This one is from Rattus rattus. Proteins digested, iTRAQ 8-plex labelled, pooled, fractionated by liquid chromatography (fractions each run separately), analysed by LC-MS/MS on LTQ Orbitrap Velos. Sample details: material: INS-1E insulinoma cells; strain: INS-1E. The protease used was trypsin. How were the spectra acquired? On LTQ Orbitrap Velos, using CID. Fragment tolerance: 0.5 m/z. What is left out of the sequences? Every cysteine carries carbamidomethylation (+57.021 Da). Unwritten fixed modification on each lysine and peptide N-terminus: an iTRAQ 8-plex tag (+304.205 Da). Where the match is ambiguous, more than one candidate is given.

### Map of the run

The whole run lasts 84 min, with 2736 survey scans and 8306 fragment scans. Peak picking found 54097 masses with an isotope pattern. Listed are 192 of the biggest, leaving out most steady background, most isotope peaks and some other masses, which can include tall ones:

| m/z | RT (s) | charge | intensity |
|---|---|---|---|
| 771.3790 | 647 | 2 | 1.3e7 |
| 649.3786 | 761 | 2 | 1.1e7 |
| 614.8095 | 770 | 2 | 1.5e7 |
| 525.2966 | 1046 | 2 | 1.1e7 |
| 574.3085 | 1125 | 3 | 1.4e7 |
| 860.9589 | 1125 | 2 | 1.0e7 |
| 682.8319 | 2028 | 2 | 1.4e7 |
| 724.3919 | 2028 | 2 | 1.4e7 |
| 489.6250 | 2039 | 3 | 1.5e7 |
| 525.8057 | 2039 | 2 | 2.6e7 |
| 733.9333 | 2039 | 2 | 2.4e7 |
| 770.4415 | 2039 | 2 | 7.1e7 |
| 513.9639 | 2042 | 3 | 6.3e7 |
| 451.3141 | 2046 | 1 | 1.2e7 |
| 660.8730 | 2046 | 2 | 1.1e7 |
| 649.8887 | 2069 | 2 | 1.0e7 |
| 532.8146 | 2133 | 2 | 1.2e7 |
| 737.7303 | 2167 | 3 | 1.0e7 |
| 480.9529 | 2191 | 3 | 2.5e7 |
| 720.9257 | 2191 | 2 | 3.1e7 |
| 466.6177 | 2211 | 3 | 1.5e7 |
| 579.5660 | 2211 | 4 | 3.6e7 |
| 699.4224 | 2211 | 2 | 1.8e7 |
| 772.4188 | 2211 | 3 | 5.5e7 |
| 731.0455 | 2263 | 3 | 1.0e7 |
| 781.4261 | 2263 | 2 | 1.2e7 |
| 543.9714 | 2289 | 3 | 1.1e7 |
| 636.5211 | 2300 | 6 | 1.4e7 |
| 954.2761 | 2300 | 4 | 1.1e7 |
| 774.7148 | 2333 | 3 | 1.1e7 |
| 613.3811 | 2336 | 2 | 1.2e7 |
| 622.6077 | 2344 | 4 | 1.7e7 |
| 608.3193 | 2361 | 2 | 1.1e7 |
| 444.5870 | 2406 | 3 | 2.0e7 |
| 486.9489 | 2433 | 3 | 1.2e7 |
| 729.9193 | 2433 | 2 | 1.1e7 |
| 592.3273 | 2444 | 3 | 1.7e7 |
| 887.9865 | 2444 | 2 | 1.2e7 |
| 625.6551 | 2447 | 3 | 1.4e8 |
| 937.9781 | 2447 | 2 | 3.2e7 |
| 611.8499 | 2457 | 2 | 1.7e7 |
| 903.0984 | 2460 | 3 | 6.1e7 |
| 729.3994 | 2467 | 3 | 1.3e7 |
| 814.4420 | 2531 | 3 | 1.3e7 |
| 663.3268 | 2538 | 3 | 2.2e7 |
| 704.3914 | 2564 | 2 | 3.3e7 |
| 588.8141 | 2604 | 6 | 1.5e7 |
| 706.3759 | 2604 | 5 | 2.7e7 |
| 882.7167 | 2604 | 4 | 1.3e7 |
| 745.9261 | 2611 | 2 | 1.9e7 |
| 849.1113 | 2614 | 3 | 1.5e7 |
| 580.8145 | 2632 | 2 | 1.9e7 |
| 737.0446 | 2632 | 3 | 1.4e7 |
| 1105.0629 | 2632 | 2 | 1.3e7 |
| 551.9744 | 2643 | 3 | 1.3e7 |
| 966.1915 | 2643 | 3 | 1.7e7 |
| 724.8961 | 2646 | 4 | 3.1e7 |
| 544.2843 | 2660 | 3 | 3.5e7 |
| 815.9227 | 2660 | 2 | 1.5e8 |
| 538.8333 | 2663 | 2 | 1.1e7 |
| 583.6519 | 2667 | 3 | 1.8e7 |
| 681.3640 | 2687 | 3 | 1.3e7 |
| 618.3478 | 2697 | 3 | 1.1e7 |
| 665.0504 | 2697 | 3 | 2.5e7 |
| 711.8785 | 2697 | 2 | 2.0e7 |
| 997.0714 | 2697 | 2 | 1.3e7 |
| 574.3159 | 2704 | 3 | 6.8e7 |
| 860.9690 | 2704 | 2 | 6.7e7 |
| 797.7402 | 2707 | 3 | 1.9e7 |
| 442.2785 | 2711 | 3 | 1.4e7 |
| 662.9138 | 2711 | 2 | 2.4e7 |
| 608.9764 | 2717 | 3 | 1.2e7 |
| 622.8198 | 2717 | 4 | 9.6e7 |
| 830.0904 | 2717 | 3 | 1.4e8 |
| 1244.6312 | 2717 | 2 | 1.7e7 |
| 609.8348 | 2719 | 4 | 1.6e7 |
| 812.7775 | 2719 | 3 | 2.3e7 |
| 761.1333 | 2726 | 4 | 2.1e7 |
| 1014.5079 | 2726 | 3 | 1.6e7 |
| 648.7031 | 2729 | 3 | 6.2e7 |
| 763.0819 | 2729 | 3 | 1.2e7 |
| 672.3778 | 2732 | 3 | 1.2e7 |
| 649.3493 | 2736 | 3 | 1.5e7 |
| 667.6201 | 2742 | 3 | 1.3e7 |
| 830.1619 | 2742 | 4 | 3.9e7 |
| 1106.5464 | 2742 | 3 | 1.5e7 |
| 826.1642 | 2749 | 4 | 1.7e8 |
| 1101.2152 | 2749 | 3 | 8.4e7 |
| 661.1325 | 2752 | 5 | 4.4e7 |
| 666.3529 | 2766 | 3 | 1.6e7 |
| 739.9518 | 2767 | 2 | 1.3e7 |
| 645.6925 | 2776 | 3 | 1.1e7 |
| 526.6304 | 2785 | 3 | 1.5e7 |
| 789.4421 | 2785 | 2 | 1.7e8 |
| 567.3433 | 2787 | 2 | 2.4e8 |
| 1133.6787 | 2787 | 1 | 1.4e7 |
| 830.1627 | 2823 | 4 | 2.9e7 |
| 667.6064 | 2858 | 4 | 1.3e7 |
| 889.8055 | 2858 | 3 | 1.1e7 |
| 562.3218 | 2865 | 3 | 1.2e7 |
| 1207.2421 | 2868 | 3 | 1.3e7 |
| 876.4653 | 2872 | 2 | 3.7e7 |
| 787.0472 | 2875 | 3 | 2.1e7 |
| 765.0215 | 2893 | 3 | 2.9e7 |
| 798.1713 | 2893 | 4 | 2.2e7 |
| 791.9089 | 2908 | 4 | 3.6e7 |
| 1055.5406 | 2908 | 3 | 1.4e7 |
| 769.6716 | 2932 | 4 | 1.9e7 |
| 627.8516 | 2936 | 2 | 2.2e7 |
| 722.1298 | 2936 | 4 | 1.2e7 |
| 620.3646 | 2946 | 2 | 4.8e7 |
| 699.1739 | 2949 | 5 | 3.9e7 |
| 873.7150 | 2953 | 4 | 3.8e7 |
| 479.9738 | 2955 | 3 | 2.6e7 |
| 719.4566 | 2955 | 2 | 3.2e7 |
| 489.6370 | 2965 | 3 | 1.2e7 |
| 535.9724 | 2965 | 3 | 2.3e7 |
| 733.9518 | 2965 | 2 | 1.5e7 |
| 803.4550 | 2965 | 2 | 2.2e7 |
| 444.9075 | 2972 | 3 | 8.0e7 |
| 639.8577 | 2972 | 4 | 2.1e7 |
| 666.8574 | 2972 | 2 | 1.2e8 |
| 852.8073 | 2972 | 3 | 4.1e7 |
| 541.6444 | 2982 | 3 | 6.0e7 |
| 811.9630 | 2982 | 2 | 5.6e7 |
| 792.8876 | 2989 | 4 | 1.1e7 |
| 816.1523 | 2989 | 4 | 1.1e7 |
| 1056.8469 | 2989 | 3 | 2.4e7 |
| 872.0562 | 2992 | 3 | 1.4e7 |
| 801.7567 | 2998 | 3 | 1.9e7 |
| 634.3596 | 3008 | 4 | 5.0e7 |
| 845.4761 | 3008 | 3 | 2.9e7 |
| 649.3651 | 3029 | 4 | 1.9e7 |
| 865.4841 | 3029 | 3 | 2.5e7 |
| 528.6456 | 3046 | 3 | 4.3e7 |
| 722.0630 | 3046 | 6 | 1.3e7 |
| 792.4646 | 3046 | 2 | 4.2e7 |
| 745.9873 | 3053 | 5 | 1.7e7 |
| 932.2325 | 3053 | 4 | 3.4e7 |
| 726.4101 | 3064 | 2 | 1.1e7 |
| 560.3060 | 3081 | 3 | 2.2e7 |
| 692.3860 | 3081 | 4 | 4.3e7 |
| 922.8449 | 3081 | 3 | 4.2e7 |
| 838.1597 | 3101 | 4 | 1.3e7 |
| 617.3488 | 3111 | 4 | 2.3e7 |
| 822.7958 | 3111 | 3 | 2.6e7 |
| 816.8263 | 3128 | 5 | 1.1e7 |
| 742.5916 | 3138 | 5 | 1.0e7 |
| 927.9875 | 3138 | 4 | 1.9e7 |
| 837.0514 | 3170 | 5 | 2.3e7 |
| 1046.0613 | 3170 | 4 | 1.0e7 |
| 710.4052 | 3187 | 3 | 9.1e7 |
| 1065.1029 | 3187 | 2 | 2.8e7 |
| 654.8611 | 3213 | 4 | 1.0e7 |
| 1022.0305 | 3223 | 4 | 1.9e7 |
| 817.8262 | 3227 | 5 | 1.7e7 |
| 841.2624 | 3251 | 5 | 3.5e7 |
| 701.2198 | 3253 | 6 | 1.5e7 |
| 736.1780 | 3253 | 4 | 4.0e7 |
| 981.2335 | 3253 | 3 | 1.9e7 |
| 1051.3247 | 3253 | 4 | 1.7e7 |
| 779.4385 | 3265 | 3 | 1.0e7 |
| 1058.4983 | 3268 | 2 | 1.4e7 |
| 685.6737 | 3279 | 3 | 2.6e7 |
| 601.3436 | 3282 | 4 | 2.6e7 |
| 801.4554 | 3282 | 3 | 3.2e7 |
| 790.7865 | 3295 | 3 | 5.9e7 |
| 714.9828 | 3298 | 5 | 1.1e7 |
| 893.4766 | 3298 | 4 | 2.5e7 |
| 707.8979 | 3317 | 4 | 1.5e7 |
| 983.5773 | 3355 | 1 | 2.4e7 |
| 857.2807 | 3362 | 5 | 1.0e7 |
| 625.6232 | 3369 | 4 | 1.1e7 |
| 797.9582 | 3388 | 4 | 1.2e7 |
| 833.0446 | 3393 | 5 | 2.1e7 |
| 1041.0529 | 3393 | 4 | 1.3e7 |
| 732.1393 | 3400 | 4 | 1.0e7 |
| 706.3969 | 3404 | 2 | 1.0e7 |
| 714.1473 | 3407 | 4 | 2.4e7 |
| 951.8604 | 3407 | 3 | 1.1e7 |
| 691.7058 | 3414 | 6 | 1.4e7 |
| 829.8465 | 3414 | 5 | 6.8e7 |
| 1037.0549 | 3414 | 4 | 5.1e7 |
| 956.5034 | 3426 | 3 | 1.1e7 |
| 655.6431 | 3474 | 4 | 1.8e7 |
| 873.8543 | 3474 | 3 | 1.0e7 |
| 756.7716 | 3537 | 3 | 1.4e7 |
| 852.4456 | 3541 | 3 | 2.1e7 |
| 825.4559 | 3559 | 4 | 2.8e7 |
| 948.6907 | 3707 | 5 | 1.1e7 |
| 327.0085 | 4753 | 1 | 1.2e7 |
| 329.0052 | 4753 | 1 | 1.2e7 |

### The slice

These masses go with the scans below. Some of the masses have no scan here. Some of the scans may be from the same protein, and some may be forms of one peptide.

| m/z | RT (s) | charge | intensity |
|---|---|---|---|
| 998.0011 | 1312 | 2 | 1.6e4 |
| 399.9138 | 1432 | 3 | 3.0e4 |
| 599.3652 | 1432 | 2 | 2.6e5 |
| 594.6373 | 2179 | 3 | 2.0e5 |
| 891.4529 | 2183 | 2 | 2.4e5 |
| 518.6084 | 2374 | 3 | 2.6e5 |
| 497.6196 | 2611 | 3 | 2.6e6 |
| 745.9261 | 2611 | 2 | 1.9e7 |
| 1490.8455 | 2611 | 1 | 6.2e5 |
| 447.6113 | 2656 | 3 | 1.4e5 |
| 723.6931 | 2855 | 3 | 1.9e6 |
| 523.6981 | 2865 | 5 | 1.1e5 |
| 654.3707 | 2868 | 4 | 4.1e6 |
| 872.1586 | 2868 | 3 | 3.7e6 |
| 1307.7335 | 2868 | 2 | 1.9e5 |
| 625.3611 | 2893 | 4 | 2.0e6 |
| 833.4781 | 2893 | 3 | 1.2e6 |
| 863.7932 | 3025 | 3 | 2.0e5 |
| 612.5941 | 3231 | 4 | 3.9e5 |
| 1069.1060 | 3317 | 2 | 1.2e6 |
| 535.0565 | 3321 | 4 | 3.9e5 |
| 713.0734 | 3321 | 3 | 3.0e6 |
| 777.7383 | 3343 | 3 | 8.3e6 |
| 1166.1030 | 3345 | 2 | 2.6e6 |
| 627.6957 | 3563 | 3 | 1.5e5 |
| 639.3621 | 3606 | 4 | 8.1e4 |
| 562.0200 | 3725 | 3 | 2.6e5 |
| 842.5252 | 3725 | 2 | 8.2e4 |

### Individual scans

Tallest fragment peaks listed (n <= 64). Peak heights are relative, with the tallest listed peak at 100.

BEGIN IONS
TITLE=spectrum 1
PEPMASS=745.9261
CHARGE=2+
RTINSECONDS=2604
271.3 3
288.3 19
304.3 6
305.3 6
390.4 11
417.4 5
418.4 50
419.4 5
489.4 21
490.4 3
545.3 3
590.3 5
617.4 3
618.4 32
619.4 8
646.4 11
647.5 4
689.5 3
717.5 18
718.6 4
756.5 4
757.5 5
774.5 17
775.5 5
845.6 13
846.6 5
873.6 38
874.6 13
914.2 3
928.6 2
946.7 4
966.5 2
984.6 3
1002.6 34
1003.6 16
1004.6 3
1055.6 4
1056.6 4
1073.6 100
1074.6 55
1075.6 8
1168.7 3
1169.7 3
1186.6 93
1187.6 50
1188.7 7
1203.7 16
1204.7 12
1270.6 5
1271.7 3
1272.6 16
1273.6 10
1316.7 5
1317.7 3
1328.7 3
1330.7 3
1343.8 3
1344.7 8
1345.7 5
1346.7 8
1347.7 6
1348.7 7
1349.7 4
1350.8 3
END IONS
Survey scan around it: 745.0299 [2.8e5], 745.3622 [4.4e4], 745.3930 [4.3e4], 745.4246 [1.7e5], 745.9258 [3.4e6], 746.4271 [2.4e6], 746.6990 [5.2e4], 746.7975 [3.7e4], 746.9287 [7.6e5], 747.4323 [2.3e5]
Possible identities:
- LAEVQTQELR - 99%
Protein: Diablo IAP-binding mitochondrial protein (Diablol1, D4A7Z5, Rattus norvegicus)
Ions assigned:
y2-NH3 271.3
y2 288.3
a1 390.4
y3 417.4
b1 418.4
b1 isotope 419.4
b2 489.4
b2 isotope 490.4
y4 545.3
b3 618.4
b3 isotope 619.4
y5 646.4
y5 isotope 647.5
a4 689.5
b4 717.5
b4 isotope 718.6
y6-H2O 756.5
y6-NH3 757.5
y6 774.5
y6 isotope 775.5
b5 845.6
b5 isotope 846.6
y7 873.6
y7 isotope 874.6
b6-H2O 928.6
b6 946.7
y8-H2O 984.6
y8 1002.6
y8 isotope 1003.6
y9-H2O 1055.6
y9 1073.6
b8-NH3 1186.6
b8-NH3 isotope 1187.6
b8 1203.7
b8 isotope 1204.7
b9 1316.7
b9 isotope 1317.7

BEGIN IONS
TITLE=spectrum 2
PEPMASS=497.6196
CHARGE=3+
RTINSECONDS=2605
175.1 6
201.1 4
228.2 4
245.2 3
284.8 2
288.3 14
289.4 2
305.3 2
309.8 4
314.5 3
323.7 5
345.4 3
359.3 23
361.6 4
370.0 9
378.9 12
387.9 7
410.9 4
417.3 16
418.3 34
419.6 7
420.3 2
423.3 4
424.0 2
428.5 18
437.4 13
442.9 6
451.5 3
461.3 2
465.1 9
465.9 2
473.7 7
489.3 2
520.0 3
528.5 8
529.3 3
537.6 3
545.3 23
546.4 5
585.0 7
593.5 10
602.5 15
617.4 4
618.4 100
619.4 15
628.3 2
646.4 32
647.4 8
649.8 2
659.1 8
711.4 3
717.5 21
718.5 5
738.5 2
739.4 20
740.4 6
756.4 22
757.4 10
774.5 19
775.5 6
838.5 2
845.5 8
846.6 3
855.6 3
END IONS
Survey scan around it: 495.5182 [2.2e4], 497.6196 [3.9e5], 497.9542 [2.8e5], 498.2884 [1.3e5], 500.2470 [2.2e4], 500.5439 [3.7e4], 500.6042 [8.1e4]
The same neutral mass as scan 1, in a different charge state and at about the same time. The peaks in common include scan 1's b3, b4, b5, y2, y3, y4, y5 and y6.
Possible identities:
- LAEVQTQELR - 99%
Protein: Diablo IAP-binding mitochondrial protein (Diablol1, D4A7Z5, Rattus norvegicus)
Ions assigned:
y1 175.1
y2 288.3
y5++ 323.7
b4++ 359.3
y6-H2O++ 378.9
y6++ 387.9
y3 417.3
b1 418.3
b5++ 423.3
y7-H2O++ 428.5
y7++ 437.4
b6-H2O++ 465.1
b2 489.3
y4 545.3
y4 isotope 546.4
b8-H2O++ 593.5
b8++ 602.5
b3 618.4
b3 isotope 619.4
y5 646.4
y5 isotope 647.4
b9++ 659.1
b4 717.5
b4 isotope 718.5
y6-H2O 756.4
y6-H2O isotope 757.4
y6 774.5
y6 isotope 775.5
b5 845.5
b5 isotope 846.6

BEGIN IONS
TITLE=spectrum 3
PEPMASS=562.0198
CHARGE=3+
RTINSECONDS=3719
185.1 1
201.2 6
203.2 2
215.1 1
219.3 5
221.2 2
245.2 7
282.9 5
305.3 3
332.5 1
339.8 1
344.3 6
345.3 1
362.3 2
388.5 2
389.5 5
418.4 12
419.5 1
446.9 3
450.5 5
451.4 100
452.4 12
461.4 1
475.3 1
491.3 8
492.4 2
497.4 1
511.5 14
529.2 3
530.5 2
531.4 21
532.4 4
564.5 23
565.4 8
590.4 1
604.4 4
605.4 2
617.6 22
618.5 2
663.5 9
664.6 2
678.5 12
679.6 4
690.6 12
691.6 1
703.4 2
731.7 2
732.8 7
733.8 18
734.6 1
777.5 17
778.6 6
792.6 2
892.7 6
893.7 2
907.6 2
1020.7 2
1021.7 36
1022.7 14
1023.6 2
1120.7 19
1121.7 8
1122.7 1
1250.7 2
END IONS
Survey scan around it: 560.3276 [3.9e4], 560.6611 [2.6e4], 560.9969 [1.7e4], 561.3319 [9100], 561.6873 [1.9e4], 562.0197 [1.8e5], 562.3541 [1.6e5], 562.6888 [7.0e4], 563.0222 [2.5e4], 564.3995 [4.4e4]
Possible identities:
- IIFVDEVLK - 99%
Protein: E3 ubiquitin-protein ligase UHRF1 (Uhrf1, Q7TPK1, Rattus norvegicus)
Ions assigned:
y2++ 282.9
b4++ 389.5
b1 418.4
b1 isotope 419.5
b5++ 446.9
y1 451.4
y1 isotope 452.4
b6++ 511.5
b2 531.4
b2 isotope 532.4
y2 564.5
y2 isotope 565.4
b8++ 617.6
y3 663.5
y3 isotope 664.6
b3 678.5
b3 isotope 679.6
b4 777.5
b4 isotope 778.6
y4 792.6
b5 892.7
b5 isotope 893.7
y5 907.6
b6 1021.7
b6 isotope 1022.7
b7 1120.7
b7 isotope 1121.7

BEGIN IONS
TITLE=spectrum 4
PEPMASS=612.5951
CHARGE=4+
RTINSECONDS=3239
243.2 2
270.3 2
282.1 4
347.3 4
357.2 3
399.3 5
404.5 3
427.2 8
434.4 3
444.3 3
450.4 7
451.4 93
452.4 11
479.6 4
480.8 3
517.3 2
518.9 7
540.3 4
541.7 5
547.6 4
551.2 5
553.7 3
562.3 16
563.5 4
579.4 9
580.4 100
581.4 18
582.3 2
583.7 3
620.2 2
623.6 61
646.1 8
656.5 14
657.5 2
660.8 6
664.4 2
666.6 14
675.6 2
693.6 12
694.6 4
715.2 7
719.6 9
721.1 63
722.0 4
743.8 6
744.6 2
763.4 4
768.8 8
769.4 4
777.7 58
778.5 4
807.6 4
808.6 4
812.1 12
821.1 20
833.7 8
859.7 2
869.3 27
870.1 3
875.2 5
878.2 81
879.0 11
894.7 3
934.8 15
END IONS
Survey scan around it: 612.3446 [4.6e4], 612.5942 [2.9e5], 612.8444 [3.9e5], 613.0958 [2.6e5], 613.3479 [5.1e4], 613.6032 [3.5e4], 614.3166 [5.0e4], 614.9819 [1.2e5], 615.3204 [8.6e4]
Possible identities:
- EGEISHLQLEISNLEK - 99%
Protein: TATA element modulatory factor 1 (Tmf1, A0A0G2JZ48, Rattus norvegicus)
Ions assigned:
y1 451.4
y1 isotope 452.4
y2-H2O 562.3
y2 580.4
y2 isotope 581.4
b3 620.2
b9++ 656.5
y3 693.6
y3 isotope 694.6
b10++ 721.1
b11-H2O++ or b11-NH3++ 768.8
b11++ 777.7
y4 807.6
b12-H2O++ 812.1
b12++ 821.1
b13-H2O++ 869.3
b13++ 878.2
b14++ 934.8

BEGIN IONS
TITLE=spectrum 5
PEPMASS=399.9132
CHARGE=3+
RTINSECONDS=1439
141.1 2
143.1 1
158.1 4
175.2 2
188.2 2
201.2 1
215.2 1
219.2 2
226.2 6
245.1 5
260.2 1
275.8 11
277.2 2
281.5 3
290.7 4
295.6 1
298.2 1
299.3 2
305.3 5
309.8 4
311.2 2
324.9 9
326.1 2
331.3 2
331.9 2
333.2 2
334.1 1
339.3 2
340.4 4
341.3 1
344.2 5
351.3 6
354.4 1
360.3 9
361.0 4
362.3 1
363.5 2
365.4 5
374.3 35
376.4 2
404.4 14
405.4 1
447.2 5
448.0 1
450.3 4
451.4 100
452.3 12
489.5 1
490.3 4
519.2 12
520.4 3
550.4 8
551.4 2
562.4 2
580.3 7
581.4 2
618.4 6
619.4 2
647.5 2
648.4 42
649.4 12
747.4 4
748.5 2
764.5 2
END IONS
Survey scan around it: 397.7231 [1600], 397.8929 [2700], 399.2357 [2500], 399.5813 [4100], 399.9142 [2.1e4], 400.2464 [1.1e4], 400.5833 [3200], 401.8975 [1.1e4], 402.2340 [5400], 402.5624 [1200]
Possible identities:
- FVPVYLR - 98%
Protein: RNA cytidine acetyltransferase (Nat10, A6HNS0, Rattus norvegicus)
Ions assigned:
y1-NH3 158.1
y1 175.2
y3++ 226.2
y4++ 275.8
y3 451.4
y4 550.4
b3 648.4
b3 isotope 649.4
b4 747.4
b4 isotope 748.5

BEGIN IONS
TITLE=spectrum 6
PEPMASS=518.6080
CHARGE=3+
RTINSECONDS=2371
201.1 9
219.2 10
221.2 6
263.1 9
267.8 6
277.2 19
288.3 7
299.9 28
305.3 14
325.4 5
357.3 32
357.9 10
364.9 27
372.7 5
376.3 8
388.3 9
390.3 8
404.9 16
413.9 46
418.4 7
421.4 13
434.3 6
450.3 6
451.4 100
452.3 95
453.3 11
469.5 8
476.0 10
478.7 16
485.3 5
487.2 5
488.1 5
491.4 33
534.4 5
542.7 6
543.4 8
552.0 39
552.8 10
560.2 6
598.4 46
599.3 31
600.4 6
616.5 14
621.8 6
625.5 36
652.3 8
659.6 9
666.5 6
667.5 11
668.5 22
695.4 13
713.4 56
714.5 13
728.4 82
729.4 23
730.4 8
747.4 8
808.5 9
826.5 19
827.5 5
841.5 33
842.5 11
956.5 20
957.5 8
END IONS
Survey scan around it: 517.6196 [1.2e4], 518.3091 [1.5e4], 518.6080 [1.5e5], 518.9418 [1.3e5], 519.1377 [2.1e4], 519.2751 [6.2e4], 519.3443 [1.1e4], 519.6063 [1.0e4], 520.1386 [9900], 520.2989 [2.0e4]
Possible identities:
- M[+15.9949]FELDM[+15.9949]K - 99%
Protein: Poly(A) polymerase (Papola, A0A8I6A6U9, Rattus norvegicus)
Ions assigned:
y2++ 299.9
y3++ 357.3
b3++ 364.9
y4-H2O++ 404.9
y4++ 413.9
b4++ 421.4
y1-NH3 434.3
y1 451.4
b5++ or y5++ 478.7
y6++ 552.0
y2 598.4
y3-H2O 695.4
y3 713.4
y3 isotope 714.5
b3 728.4
b3 isotope 729.4
y4-H2O 808.5
y4 826.5
y4 isotope 827.5
b4 841.5
b4 isotope 842.5
b5 956.5
b5 isotope 957.5

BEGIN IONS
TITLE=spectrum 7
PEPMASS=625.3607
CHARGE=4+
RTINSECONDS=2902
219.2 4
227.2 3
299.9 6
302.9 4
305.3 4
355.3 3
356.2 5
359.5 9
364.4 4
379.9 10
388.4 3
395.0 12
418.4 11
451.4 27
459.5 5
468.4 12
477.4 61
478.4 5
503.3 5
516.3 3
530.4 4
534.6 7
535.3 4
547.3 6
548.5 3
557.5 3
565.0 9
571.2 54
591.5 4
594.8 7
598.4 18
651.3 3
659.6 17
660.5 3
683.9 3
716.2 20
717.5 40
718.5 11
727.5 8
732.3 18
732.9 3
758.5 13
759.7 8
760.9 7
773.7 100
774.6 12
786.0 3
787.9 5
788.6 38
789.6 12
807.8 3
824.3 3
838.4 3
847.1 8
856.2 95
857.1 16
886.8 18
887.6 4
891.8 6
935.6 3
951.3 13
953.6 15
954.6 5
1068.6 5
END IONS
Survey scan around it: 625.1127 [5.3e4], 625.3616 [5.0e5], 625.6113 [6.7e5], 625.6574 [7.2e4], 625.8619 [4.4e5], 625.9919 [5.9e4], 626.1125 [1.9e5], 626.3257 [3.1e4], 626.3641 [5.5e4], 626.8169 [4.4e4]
Possible identities:
- IEGLAPKLDPEEM[+15.9949]K - 99%
Protein: RCG54790, isoform CRA_c (Tomm5, A6IJ86, Rattus norvegicus)
Ions assigned:
y2++ 299.9
b4++ 359.5
b5++ 395.0
b1 418.4
y1 451.4
y5++ 477.4
y9+++ 571.2
y7++ 591.5
y2 598.4
b7++ 659.6
b8++ 716.2
b4 717.5
b4 isotope 718.5
y3 727.5
b9++ 773.7
b5 788.6
b5 isotope 789.6
y8++ 807.8
y9++ 856.2
b11++ 886.8
y10++ 891.8
y5-H2O 935.6
b12++ 951.3
y5 953.6
y5 isotope 954.6
y6 1068.6

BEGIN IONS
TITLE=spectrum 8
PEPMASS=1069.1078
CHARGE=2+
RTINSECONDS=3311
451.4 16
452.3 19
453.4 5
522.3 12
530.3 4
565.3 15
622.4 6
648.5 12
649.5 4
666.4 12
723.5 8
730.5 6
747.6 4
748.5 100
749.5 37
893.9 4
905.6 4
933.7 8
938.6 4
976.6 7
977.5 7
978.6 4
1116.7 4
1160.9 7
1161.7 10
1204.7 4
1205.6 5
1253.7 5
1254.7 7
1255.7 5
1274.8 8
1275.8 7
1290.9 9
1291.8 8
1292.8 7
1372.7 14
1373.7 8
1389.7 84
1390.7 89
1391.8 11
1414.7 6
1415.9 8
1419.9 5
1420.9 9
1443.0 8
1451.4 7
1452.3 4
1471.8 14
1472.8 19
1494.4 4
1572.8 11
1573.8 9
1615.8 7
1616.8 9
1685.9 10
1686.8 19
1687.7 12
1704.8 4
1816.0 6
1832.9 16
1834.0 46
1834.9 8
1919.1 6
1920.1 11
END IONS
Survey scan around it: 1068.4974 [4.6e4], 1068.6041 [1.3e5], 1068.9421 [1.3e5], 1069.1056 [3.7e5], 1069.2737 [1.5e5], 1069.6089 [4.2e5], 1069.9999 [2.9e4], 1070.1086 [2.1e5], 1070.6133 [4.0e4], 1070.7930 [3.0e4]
Possible identities:
- FLTGPLNLNDPEAK - 99%
Protein: CCZ1 homolog, vacuolar protein trafficking and biogenesis associated (Ccz1, A0A0G2JUB1, Rattus norvegicus)
Ions assigned:
y1 451.4
b1 452.3
b1 isotope 453.4
y2 522.3
b2 565.3
b3-H2O 648.5
b3-H2O isotope 649.5
b3 666.4
b4 723.5
y4-H2O 730.5
y4 748.5
y4 isotope 749.5
a6 905.6
b6 933.7
y6 977.5
y6 isotope 978.6
y8 1204.7
b9 1274.8
b9 isotope 1275.8
b10-NH3 1372.7
b10-NH3 isotope 1373.7
b10 1389.7
b10 isotope 1390.7
y10 1414.7
y11 1471.8
y12 1572.8
y12 isotope 1573.8
b12 1615.8
b12 isotope 1616.8
y13 1685.9
b13 1686.8
b13 isotope 1687.7

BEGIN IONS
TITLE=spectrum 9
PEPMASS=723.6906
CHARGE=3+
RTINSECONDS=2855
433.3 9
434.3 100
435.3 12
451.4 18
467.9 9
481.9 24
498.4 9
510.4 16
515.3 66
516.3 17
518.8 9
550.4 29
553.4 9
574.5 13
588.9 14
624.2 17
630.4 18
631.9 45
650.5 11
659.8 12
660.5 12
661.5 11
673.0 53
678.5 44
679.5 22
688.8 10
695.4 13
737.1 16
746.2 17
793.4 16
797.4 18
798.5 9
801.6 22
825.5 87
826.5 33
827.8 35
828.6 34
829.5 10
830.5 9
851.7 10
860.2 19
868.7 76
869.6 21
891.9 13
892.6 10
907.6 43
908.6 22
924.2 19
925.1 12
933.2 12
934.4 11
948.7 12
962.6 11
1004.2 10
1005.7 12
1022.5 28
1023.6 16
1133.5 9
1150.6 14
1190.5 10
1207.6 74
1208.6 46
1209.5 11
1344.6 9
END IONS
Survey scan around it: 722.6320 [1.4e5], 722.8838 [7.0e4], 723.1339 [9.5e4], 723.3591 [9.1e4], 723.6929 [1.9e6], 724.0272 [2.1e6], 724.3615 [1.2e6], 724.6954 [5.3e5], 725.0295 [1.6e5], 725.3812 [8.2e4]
Possible identities:
- EPFFHGQDNYDQLVR - 99%
Protein: Casein kinase II subunit alpha (Csnk2a2, F7FH41, Rattus norvegicus)
Ions assigned:
b1 434.3
b1 isotope 435.3
b5++ 481.9
y4-NH3 498.4
b6++ 510.4
y4 515.3
y4 isotope 516.3
b7++ 574.5
y5 630.4
b8++ 631.9
a3 650.5
y11++ 673.0
b3 678.5
b3 isotope 679.5
y6 793.4
b4 825.5
b4 isotope 826.5
b11++ 827.8
y14++ 868.7
b12++ 891.9
y7 907.6
y7 isotope 908.6
b13++ 948.7
b5 962.6
y8 1022.5
y8 isotope 1023.6
y9-NH3 1133.5
y9 1150.6
y10 1207.6
y10 isotope 1208.6
y11 1344.6

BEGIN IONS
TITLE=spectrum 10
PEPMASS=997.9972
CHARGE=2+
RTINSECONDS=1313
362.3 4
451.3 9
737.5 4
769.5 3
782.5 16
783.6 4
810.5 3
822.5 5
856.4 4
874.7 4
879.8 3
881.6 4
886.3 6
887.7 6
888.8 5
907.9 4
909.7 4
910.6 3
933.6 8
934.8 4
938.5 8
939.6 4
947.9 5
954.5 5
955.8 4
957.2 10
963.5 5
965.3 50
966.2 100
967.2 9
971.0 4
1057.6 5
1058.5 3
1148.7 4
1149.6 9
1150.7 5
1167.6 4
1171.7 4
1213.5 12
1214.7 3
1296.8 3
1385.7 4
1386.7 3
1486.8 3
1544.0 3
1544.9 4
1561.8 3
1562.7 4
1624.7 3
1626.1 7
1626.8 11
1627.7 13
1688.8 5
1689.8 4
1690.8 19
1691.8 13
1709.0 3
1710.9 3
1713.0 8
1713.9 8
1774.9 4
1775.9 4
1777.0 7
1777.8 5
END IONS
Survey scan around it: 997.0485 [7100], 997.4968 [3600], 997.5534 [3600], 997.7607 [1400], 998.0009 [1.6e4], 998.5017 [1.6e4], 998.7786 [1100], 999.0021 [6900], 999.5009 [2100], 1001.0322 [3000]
Possible identities:
- GM[+15.9949]TSLQCDTTEK - 90%
Protein: DCN1-like protein (Dcun1d4, A0A8I6A381, Rattus norvegicus)
Ions assigned:
b1 362.3
y1 451.3
y4 782.5
y4 isotope 783.6
b5 810.5
b6 938.5
b6 isotope 939.6
y6 1057.6
y6 isotope 1058.5
y7-H2O 1167.6
b8 1213.5
b8 isotope 1214.7
b9-H2O 1296.8
y9 1385.7
y9 isotope 1386.7
y10 1486.8
b11 1544.9

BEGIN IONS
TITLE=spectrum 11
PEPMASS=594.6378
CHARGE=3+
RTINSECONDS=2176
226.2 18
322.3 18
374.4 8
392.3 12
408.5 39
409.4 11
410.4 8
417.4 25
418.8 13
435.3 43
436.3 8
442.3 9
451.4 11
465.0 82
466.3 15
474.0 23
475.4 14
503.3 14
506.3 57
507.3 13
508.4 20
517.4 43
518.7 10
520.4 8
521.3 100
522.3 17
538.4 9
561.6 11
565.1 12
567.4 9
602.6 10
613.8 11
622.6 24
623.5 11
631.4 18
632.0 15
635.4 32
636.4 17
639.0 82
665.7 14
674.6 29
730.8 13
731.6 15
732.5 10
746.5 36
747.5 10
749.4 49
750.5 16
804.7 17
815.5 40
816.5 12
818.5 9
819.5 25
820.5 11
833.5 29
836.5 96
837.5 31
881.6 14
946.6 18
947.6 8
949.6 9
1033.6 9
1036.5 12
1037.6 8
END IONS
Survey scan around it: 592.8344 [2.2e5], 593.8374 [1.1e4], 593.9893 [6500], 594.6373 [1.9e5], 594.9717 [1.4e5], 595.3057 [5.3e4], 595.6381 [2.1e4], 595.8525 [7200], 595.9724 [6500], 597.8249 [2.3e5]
Possible identities:
- SEPQSLSNEALM[+15.9949]R - 99%
Protein: Diablo IAP-binding mitochondrial protein (Diablol1, D4A7Z5, Rattus norvegicus)
Ions assigned:
y2 322.3
b1 392.3
y3-H2O or b5++ 417.4
y7++ 418.8
y3 435.3
y3 isotope 436.3
b6-H2O++ 465.0
b6++ 474.0
y8++ 475.4
b2-H2O 503.3
y4 506.3
y4 isotope 507.3
b7-H2O++ 508.4
b7++ 517.4
b2 521.3
b2 isotope 522.3
y11++ 631.4
y5 635.4
y5 isotope 636.4
b9++ 639.0
b10++ 674.6
b4 746.5
b4 isotope 747.5
y6 749.4
y6 isotope 750.5
b12++ 804.7
b5-H2O 815.5
b5-H2O isotope 816.5
y7-NH3 819.5
y7-NH3 isotope 820.5
b5 833.5
y7 836.5
y7 isotope 837.5
b6 946.6
b6 isotope 947.6
y8 949.6
b7 1033.6
y9 1036.5
y9 isotope 1037.6

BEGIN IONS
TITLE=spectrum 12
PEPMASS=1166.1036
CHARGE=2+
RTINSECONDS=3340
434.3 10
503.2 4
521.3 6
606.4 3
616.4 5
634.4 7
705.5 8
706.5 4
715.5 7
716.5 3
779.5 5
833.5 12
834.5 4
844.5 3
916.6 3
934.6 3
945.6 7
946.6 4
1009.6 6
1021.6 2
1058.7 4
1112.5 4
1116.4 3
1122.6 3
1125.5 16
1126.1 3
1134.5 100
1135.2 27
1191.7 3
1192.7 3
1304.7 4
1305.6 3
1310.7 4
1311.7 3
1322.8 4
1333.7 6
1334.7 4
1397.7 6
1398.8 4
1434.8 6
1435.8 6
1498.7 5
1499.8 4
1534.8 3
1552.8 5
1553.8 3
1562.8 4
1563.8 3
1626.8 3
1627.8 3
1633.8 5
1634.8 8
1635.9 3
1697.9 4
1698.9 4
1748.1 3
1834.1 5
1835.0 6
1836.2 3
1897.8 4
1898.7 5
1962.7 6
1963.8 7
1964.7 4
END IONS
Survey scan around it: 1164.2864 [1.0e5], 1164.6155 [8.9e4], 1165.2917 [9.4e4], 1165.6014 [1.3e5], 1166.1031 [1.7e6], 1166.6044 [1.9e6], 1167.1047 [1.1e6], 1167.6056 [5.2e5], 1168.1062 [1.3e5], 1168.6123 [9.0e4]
Possible identities:
- ESLAQTSSTITESLM[+15.9949]GISR - 99%
Protein: Vesicle transport protein SEC20 (Bnip1, Q8VHI8, Rattus norvegicus)
Ions assigned:
b1 434.3
b2 521.3
a3 606.4
b3-H2O 616.4
b3 634.4
b4 705.5
b4 isotope 706.5
y7 779.5
b5 833.5
b5 isotope 834.5
b6-H2O 916.6
b6 934.6
y9 1009.6
b7 1021.6
y10 1122.6
b9-H2O 1191.7
b10-H2O 1304.7
b10-H2O isotope 1305.6
y12 1310.7
y12 isotope 1311.7
b10 1322.8
y13 1397.7
y13 isotope 1398.8
y14 1498.7
y14 isotope 1499.8
b12-H2O 1534.8
b12 1552.8
b12 isotope 1553.8
y15 1626.8
y15 isotope 1627.8
y16 1697.9
y16 isotope 1698.9

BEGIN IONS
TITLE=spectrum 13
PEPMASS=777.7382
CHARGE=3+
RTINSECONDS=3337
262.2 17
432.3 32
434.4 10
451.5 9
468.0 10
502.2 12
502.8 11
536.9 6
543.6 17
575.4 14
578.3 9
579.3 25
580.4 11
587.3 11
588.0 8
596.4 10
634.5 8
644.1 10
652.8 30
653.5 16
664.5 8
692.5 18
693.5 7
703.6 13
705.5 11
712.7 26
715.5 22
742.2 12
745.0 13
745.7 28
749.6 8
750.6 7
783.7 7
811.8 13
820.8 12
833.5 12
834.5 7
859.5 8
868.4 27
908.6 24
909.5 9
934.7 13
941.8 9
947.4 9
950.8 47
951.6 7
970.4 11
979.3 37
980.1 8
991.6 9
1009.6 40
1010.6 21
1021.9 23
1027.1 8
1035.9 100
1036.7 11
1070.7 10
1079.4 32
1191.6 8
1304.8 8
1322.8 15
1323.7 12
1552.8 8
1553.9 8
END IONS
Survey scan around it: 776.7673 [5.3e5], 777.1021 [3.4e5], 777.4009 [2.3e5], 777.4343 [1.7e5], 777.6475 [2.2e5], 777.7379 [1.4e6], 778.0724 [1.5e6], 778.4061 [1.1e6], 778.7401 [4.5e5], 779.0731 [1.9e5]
The same neutral mass as scan 12, at another charge and at about the same time. Recurring here: scan 12's b1, b3, b4, b5, b6, b10, b12 and y9.
Possible identities:
- ESLAQTSSTITESLM[+15.9949]GISR - 99%
Protein: Vesicle transport protein SEC20 (Bnip1, Q8VHI8, Rattus norvegicus)
Ions assigned:
y2 262.2
y4 432.3
b1 434.4
b6++ 468.0
y5 579.3
y5 isotope 580.4
b9-H2O++ 596.4
b3 634.5
b10-H2O++ 652.8
y6 692.5
y6 isotope 693.5
b11-H2O++ 703.6
b4 705.5
b11++ 712.7
b13++ 820.8
b5 833.5
b5 isotope 834.5
y8 908.6
y8 isotope 909.5
b6 934.7
b15++ 950.8
b16++ 979.3
y9-H2O 991.6
y9 1009.6
y9 isotope 1010.6
b17++ 1035.9
b18++ 1079.4
b10-H2O 1304.8
b10 1322.8
b10 isotope 1323.7
b12 1552.8
b12 isotope 1553.9

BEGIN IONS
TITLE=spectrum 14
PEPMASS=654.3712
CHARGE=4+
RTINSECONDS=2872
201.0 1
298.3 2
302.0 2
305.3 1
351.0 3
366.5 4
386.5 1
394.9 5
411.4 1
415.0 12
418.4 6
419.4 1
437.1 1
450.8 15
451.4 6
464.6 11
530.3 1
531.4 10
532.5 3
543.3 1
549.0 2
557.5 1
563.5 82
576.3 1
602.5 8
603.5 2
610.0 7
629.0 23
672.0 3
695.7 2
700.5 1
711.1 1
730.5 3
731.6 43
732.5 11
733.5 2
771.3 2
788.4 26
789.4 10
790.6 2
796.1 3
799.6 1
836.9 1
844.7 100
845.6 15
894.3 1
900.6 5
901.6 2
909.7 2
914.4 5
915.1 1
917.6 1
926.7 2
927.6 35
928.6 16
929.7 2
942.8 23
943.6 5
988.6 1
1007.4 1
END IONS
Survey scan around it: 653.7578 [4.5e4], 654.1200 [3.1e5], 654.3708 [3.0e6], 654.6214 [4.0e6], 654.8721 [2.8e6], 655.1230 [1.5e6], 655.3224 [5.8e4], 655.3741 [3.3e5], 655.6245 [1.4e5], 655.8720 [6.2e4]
Possible identities:
- LLAEPVPGIKAEPDESNAR - 99%
Protein: Ubiquitin-conjugating enzyme E2 N (Ube2n, Q9EQX9, Rattus norvegicus)
Ions assigned:
y7++ 394.9
b5++ 415.0
b1 418.4
b1 isotope 419.4
b6++ 464.6
b2 531.4
b2 isotope 532.5
y13+++ 563.5
b3 602.5
b3 isotope 603.5
y15+++ 629.0
y16+++ 672.0
y17+++ 695.7
b4 731.6
b4 isotope 732.5
y7-NH3 771.3
y7 788.4
y7 isotope 789.4
y12++ 796.1
y13++ 844.7
b12++ 914.4
b6 927.6
b6 isotope 928.6
y15++ 942.8

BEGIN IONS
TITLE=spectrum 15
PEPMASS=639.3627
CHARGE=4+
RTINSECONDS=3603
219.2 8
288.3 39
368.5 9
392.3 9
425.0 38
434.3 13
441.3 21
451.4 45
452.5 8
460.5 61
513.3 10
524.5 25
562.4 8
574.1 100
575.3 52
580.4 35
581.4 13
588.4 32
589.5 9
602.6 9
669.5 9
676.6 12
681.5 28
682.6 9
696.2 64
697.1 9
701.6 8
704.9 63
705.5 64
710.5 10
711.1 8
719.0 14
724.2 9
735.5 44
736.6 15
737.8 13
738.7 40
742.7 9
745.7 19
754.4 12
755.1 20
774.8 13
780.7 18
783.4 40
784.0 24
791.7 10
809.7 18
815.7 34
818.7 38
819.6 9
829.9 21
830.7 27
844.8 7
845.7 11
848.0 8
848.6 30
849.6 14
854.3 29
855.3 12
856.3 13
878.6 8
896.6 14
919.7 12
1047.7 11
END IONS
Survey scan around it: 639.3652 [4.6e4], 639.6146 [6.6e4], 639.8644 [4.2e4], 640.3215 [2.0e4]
Possible identities:
- SPVFIAQVGQDLVSQTEK - 99%
Protein: G protein-coupled receptor kinase 5 (Grk5, Q62833, Rattus norvegicus)
Ions assigned:
b1 392.3
b5++ 425.0
y1 451.4
y1 isotope 452.5
y2-H2O 562.4
y2 580.4
y2 isotope 581.4
b3 588.4
b3 isotope 589.5
b9++ 602.6
y9++ 676.6
y3 681.5
y3 isotope 682.6
y10++ 704.9
b11++ 724.2
b4 735.5
b4 isotope 736.6
y11-H2O++ 745.7
y11++ 754.4
b12++ 780.7
y4 or y12-H2O++ 809.7
y12++ 818.7
b5 848.6
b5 isotope 849.6
y13++ 854.3
y5-H2O 878.6
y5 896.6
b6 919.7
b7 1047.7

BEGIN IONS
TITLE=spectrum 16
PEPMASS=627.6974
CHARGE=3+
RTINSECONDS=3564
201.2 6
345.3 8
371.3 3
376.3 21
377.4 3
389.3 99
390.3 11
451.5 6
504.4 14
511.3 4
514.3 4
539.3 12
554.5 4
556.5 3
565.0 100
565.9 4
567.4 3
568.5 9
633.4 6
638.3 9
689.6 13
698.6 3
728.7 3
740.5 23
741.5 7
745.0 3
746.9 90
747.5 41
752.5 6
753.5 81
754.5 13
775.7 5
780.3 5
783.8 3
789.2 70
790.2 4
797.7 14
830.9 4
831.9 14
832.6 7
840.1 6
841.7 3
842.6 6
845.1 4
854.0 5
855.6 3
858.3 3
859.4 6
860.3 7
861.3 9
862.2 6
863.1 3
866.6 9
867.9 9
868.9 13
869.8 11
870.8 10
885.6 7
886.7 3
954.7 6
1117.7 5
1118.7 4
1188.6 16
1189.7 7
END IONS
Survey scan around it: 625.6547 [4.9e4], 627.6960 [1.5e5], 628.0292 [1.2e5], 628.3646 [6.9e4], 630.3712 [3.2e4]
Possible identities:
- AYVDLLRLEDTLR - 99%
Protein: RCG36843 (Naa16, A6HTY9, Rattus norvegicus)
Ions assigned:
y3-H2O 371.3
b1 376.3
b1 isotope 377.4
y3 389.3
y3 isotope 390.3
y4 504.4
b2 539.3
y9++ 565.0
b7++ 568.5
y5 633.4
b3 638.3
b9++ 689.6
b10++ 746.9
b4 or y12++ 753.5
b11++ 797.7
b12-H2O++ 845.1
b12++ 854.0
b5 866.6
y7-NH3 885.6
y7-NH3 isotope 886.7

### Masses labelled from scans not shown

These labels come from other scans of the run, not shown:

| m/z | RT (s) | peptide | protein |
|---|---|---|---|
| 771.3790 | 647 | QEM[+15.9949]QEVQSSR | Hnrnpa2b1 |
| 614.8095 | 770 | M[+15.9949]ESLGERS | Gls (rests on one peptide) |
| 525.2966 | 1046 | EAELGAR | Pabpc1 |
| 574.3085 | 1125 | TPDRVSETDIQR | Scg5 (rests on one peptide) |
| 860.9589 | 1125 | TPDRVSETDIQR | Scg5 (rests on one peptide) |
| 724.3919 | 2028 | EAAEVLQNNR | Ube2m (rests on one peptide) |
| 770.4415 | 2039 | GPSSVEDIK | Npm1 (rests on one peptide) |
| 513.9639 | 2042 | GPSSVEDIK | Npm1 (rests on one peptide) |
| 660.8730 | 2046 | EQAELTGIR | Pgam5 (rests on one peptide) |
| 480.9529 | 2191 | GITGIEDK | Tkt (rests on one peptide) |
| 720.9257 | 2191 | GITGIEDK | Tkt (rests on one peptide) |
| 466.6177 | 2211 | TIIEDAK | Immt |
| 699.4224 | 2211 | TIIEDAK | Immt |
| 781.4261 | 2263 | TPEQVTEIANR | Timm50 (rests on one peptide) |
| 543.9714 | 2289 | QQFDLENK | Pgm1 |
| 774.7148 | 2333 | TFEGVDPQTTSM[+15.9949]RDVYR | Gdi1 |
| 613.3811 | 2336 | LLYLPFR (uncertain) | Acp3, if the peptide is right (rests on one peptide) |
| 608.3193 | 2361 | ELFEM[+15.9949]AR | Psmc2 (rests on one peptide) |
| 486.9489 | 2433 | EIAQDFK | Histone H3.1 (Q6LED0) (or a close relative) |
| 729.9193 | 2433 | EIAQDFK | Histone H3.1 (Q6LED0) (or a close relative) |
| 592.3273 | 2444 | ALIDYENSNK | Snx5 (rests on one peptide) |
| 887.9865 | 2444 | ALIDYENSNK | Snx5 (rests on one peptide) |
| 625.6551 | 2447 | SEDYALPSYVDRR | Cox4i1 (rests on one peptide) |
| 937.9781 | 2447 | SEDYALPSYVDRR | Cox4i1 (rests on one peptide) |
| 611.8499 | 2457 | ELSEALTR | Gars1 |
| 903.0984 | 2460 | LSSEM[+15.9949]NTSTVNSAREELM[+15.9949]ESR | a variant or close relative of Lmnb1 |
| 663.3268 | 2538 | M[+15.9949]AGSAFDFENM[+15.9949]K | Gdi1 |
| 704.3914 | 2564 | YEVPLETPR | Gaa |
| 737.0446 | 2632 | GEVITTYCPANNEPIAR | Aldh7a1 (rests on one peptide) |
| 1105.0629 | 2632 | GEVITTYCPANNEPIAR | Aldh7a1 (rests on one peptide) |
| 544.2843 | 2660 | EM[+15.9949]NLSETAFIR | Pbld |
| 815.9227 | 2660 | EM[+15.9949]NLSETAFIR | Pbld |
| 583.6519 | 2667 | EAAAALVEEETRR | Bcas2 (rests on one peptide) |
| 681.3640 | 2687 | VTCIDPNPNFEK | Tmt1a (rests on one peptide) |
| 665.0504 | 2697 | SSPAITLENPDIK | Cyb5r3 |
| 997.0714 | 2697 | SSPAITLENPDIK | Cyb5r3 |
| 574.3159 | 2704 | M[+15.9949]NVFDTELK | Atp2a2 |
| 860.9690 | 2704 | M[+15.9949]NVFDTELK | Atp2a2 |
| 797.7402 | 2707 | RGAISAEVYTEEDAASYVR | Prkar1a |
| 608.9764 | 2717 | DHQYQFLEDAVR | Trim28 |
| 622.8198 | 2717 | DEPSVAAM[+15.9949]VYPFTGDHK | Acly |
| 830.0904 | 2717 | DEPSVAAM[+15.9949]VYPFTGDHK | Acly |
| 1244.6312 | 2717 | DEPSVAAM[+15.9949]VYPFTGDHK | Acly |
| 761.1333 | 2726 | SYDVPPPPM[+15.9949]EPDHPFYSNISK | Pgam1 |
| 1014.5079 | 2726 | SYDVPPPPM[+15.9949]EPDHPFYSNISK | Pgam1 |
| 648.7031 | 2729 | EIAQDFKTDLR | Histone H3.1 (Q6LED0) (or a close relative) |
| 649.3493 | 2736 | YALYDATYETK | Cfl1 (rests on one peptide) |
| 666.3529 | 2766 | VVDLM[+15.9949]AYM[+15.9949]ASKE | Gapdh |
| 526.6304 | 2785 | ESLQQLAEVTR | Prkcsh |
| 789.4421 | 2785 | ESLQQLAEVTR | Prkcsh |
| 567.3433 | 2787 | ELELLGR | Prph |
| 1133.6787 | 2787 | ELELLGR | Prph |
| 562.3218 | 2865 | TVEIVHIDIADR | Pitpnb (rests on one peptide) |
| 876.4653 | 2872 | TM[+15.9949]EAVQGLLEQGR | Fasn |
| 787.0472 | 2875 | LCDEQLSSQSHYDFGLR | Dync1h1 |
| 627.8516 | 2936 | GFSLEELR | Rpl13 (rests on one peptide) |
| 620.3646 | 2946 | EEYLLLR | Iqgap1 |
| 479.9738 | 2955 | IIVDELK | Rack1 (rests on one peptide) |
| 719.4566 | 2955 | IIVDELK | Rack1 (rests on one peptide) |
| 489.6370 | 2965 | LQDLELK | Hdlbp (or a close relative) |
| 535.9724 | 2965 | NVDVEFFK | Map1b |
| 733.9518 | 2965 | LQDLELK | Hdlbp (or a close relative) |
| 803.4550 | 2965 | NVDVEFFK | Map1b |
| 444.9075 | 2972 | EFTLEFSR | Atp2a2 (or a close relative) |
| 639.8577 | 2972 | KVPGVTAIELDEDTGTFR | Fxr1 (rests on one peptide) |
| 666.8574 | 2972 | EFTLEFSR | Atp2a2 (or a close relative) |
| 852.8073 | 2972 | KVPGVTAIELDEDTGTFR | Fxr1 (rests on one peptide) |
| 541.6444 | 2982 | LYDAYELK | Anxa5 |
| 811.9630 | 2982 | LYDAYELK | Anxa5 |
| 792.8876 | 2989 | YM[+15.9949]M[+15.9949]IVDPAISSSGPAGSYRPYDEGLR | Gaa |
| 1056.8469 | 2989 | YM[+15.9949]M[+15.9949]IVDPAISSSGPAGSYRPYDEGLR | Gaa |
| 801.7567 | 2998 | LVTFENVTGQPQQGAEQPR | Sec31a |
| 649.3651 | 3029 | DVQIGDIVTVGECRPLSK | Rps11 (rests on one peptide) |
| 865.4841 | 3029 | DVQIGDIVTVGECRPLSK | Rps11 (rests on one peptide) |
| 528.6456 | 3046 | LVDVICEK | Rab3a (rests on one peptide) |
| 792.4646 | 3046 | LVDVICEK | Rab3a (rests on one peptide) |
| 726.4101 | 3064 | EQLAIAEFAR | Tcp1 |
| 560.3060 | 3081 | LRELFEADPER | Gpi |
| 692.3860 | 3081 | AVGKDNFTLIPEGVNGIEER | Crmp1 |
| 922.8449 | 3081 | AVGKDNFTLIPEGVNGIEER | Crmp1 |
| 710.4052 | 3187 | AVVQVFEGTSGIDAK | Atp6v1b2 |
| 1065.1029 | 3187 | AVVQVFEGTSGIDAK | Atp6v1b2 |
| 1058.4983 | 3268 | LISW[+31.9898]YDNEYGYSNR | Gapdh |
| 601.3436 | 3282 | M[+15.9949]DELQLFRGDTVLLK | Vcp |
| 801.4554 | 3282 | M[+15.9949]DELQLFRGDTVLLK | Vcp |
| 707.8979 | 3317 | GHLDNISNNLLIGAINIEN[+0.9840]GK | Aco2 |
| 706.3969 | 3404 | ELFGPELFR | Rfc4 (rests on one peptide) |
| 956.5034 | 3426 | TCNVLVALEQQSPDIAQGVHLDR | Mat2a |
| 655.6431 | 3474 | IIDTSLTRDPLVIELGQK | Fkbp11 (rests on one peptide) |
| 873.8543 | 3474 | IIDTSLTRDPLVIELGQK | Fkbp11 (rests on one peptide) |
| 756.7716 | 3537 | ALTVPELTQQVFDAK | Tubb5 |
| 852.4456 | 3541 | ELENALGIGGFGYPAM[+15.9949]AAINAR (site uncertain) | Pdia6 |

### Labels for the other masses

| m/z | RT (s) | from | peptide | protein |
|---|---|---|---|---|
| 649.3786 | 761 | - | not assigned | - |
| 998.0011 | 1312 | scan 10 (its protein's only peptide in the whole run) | GM[+15.9949]TSLQCDTTEK | Dcun1d4 (rests on one peptide) |
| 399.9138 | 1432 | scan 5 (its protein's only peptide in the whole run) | FVPVYLR | Nat10 (rests on one peptide) |
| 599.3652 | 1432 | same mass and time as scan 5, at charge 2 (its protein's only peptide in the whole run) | FVPVYLR | Nat10 (rests on one peptide) |
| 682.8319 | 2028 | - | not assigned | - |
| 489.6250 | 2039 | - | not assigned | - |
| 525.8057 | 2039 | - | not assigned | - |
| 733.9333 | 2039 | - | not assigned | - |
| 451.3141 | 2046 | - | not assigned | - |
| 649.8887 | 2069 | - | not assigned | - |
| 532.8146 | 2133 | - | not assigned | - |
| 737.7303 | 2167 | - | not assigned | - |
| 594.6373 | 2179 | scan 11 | SEPQSLSNEALM[+15.9949]R | Diablol1 |
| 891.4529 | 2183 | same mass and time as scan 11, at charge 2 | SEPQSLSNEALM[+15.9949]R | Diablol1 |
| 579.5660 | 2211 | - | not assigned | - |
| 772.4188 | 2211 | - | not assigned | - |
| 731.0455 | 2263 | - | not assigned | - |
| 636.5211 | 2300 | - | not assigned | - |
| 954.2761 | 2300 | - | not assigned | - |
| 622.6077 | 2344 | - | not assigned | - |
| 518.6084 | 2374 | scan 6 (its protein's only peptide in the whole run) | M[+15.9949]FELDM[+15.9949]K | Papola (rests on one peptide) |
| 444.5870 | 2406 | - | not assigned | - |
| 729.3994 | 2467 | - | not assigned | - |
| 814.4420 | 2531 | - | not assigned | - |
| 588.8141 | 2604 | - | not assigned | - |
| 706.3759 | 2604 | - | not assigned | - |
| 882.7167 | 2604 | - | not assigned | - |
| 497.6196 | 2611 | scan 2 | LAEVQTQELR | Diablol1 |
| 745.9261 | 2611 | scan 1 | LAEVQTQELR | Diablol1 |
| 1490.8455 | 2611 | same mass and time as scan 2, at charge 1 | LAEVQTQELR | Diablol1 |
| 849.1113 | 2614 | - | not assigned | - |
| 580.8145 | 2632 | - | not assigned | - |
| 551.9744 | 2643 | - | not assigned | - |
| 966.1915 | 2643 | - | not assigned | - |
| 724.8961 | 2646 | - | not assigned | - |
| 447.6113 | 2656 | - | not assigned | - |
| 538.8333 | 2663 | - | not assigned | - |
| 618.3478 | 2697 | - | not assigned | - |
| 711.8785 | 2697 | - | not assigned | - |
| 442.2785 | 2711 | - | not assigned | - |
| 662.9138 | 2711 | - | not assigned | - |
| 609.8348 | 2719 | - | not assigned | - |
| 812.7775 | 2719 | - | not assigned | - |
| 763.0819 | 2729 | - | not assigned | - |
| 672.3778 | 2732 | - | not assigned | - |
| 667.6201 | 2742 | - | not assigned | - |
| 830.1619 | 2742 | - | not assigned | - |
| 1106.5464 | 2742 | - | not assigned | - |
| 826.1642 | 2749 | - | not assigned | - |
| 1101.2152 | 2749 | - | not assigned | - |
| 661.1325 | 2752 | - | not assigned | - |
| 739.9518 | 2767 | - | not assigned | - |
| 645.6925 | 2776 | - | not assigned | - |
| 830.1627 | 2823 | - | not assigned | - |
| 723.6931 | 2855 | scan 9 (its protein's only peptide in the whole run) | EPFFHGQDNYDQLVR | Csnk2a2 (rests on one peptide) |
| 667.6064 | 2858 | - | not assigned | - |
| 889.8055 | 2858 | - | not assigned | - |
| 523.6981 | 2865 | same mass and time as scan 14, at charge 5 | LLAEPVPGIKAEPDESNAR | Ube2n |
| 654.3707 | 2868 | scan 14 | LLAEPVPGIKAEPDESNAR | Ube2n |
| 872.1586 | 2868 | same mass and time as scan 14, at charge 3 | LLAEPVPGIKAEPDESNAR | Ube2n |
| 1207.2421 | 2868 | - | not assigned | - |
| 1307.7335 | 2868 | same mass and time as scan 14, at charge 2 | LLAEPVPGIKAEPDESNAR | Ube2n |
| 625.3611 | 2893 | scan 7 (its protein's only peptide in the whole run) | IEGLAPKLDPEEM[+15.9949]K | Tomm5 (rests on one peptide) |
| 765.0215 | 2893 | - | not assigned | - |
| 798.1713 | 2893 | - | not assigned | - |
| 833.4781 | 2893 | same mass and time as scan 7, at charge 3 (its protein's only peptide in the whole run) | IEGLAPKLDPEEM[+15.9949]K | Tomm5 (rests on one peptide) |
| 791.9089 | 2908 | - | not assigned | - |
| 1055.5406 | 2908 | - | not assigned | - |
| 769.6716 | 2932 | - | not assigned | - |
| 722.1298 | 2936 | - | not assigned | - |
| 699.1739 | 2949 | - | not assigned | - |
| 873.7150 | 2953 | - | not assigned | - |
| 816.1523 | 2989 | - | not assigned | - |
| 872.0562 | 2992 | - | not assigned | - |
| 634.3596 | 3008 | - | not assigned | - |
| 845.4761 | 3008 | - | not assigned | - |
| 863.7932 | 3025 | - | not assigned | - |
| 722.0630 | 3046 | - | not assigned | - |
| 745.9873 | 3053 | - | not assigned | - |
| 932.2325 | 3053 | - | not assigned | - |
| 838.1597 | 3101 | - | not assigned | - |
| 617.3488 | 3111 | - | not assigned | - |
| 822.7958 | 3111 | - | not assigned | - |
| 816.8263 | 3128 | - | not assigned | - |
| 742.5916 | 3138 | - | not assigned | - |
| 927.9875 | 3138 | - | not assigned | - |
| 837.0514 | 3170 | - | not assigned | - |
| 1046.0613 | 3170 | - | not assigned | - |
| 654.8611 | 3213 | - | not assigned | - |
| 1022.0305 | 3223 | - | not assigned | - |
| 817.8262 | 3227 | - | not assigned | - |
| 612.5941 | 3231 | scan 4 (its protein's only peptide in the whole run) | EGEISHLQLEISNLEK | Tmf1 (rests on one peptide) |
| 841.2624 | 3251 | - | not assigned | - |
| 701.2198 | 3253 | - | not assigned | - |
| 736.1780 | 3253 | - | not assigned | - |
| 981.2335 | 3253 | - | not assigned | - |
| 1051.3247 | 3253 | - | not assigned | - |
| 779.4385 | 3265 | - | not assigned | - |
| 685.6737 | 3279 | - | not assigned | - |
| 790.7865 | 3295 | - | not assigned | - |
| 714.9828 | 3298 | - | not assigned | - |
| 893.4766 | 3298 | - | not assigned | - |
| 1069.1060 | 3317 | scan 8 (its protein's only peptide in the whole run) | FLTGPLNLNDPEAK | Ccz1 (rests on one peptide) |
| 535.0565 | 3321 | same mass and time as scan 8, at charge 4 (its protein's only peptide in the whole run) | FLTGPLNLNDPEAK | Ccz1 (rests on one peptide) |
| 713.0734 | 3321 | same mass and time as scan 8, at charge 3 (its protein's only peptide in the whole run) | FLTGPLNLNDPEAK | Ccz1 (rests on one peptide) |
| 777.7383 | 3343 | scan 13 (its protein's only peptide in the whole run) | ESLAQTSSTITESLM[+15.9949]GISR | Bnip1 (rests on one peptide) |
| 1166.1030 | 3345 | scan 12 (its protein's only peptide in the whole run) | ESLAQTSSTITESLM[+15.9949]GISR | Bnip1 (rests on one peptide) |
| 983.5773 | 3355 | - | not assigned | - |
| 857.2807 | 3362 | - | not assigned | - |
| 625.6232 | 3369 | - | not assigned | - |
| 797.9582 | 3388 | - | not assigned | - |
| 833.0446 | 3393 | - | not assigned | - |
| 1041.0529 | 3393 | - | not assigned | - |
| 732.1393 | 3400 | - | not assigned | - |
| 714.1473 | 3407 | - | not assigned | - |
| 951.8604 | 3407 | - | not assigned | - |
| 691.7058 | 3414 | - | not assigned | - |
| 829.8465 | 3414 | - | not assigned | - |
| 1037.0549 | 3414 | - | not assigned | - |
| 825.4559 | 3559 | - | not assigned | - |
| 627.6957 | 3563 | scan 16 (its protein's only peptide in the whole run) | AYVDLLRLEDTLR | Naa16 (rests on one peptide) |
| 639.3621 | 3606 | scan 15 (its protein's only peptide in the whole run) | SPVFIAQVGQDLVSQTEK | Grk5 (rests on one peptide) |
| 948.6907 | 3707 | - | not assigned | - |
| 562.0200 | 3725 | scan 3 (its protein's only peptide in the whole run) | IIFVDEVLK | Uhrf1 (rests on one peptide) |
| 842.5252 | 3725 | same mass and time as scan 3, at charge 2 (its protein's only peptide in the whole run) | IIFVDEVLK | Uhrf1 (rests on one peptide) |
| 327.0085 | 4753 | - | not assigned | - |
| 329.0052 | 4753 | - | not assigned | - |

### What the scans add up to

- Scans 1, 2 and 11: 2 peptides of Diablo IAP-binding mitochondrial protein (Diablol1, D4A7Z5, Rattus norvegicus). These scans cover residues 78-90 and 223-232 of its 253 residues.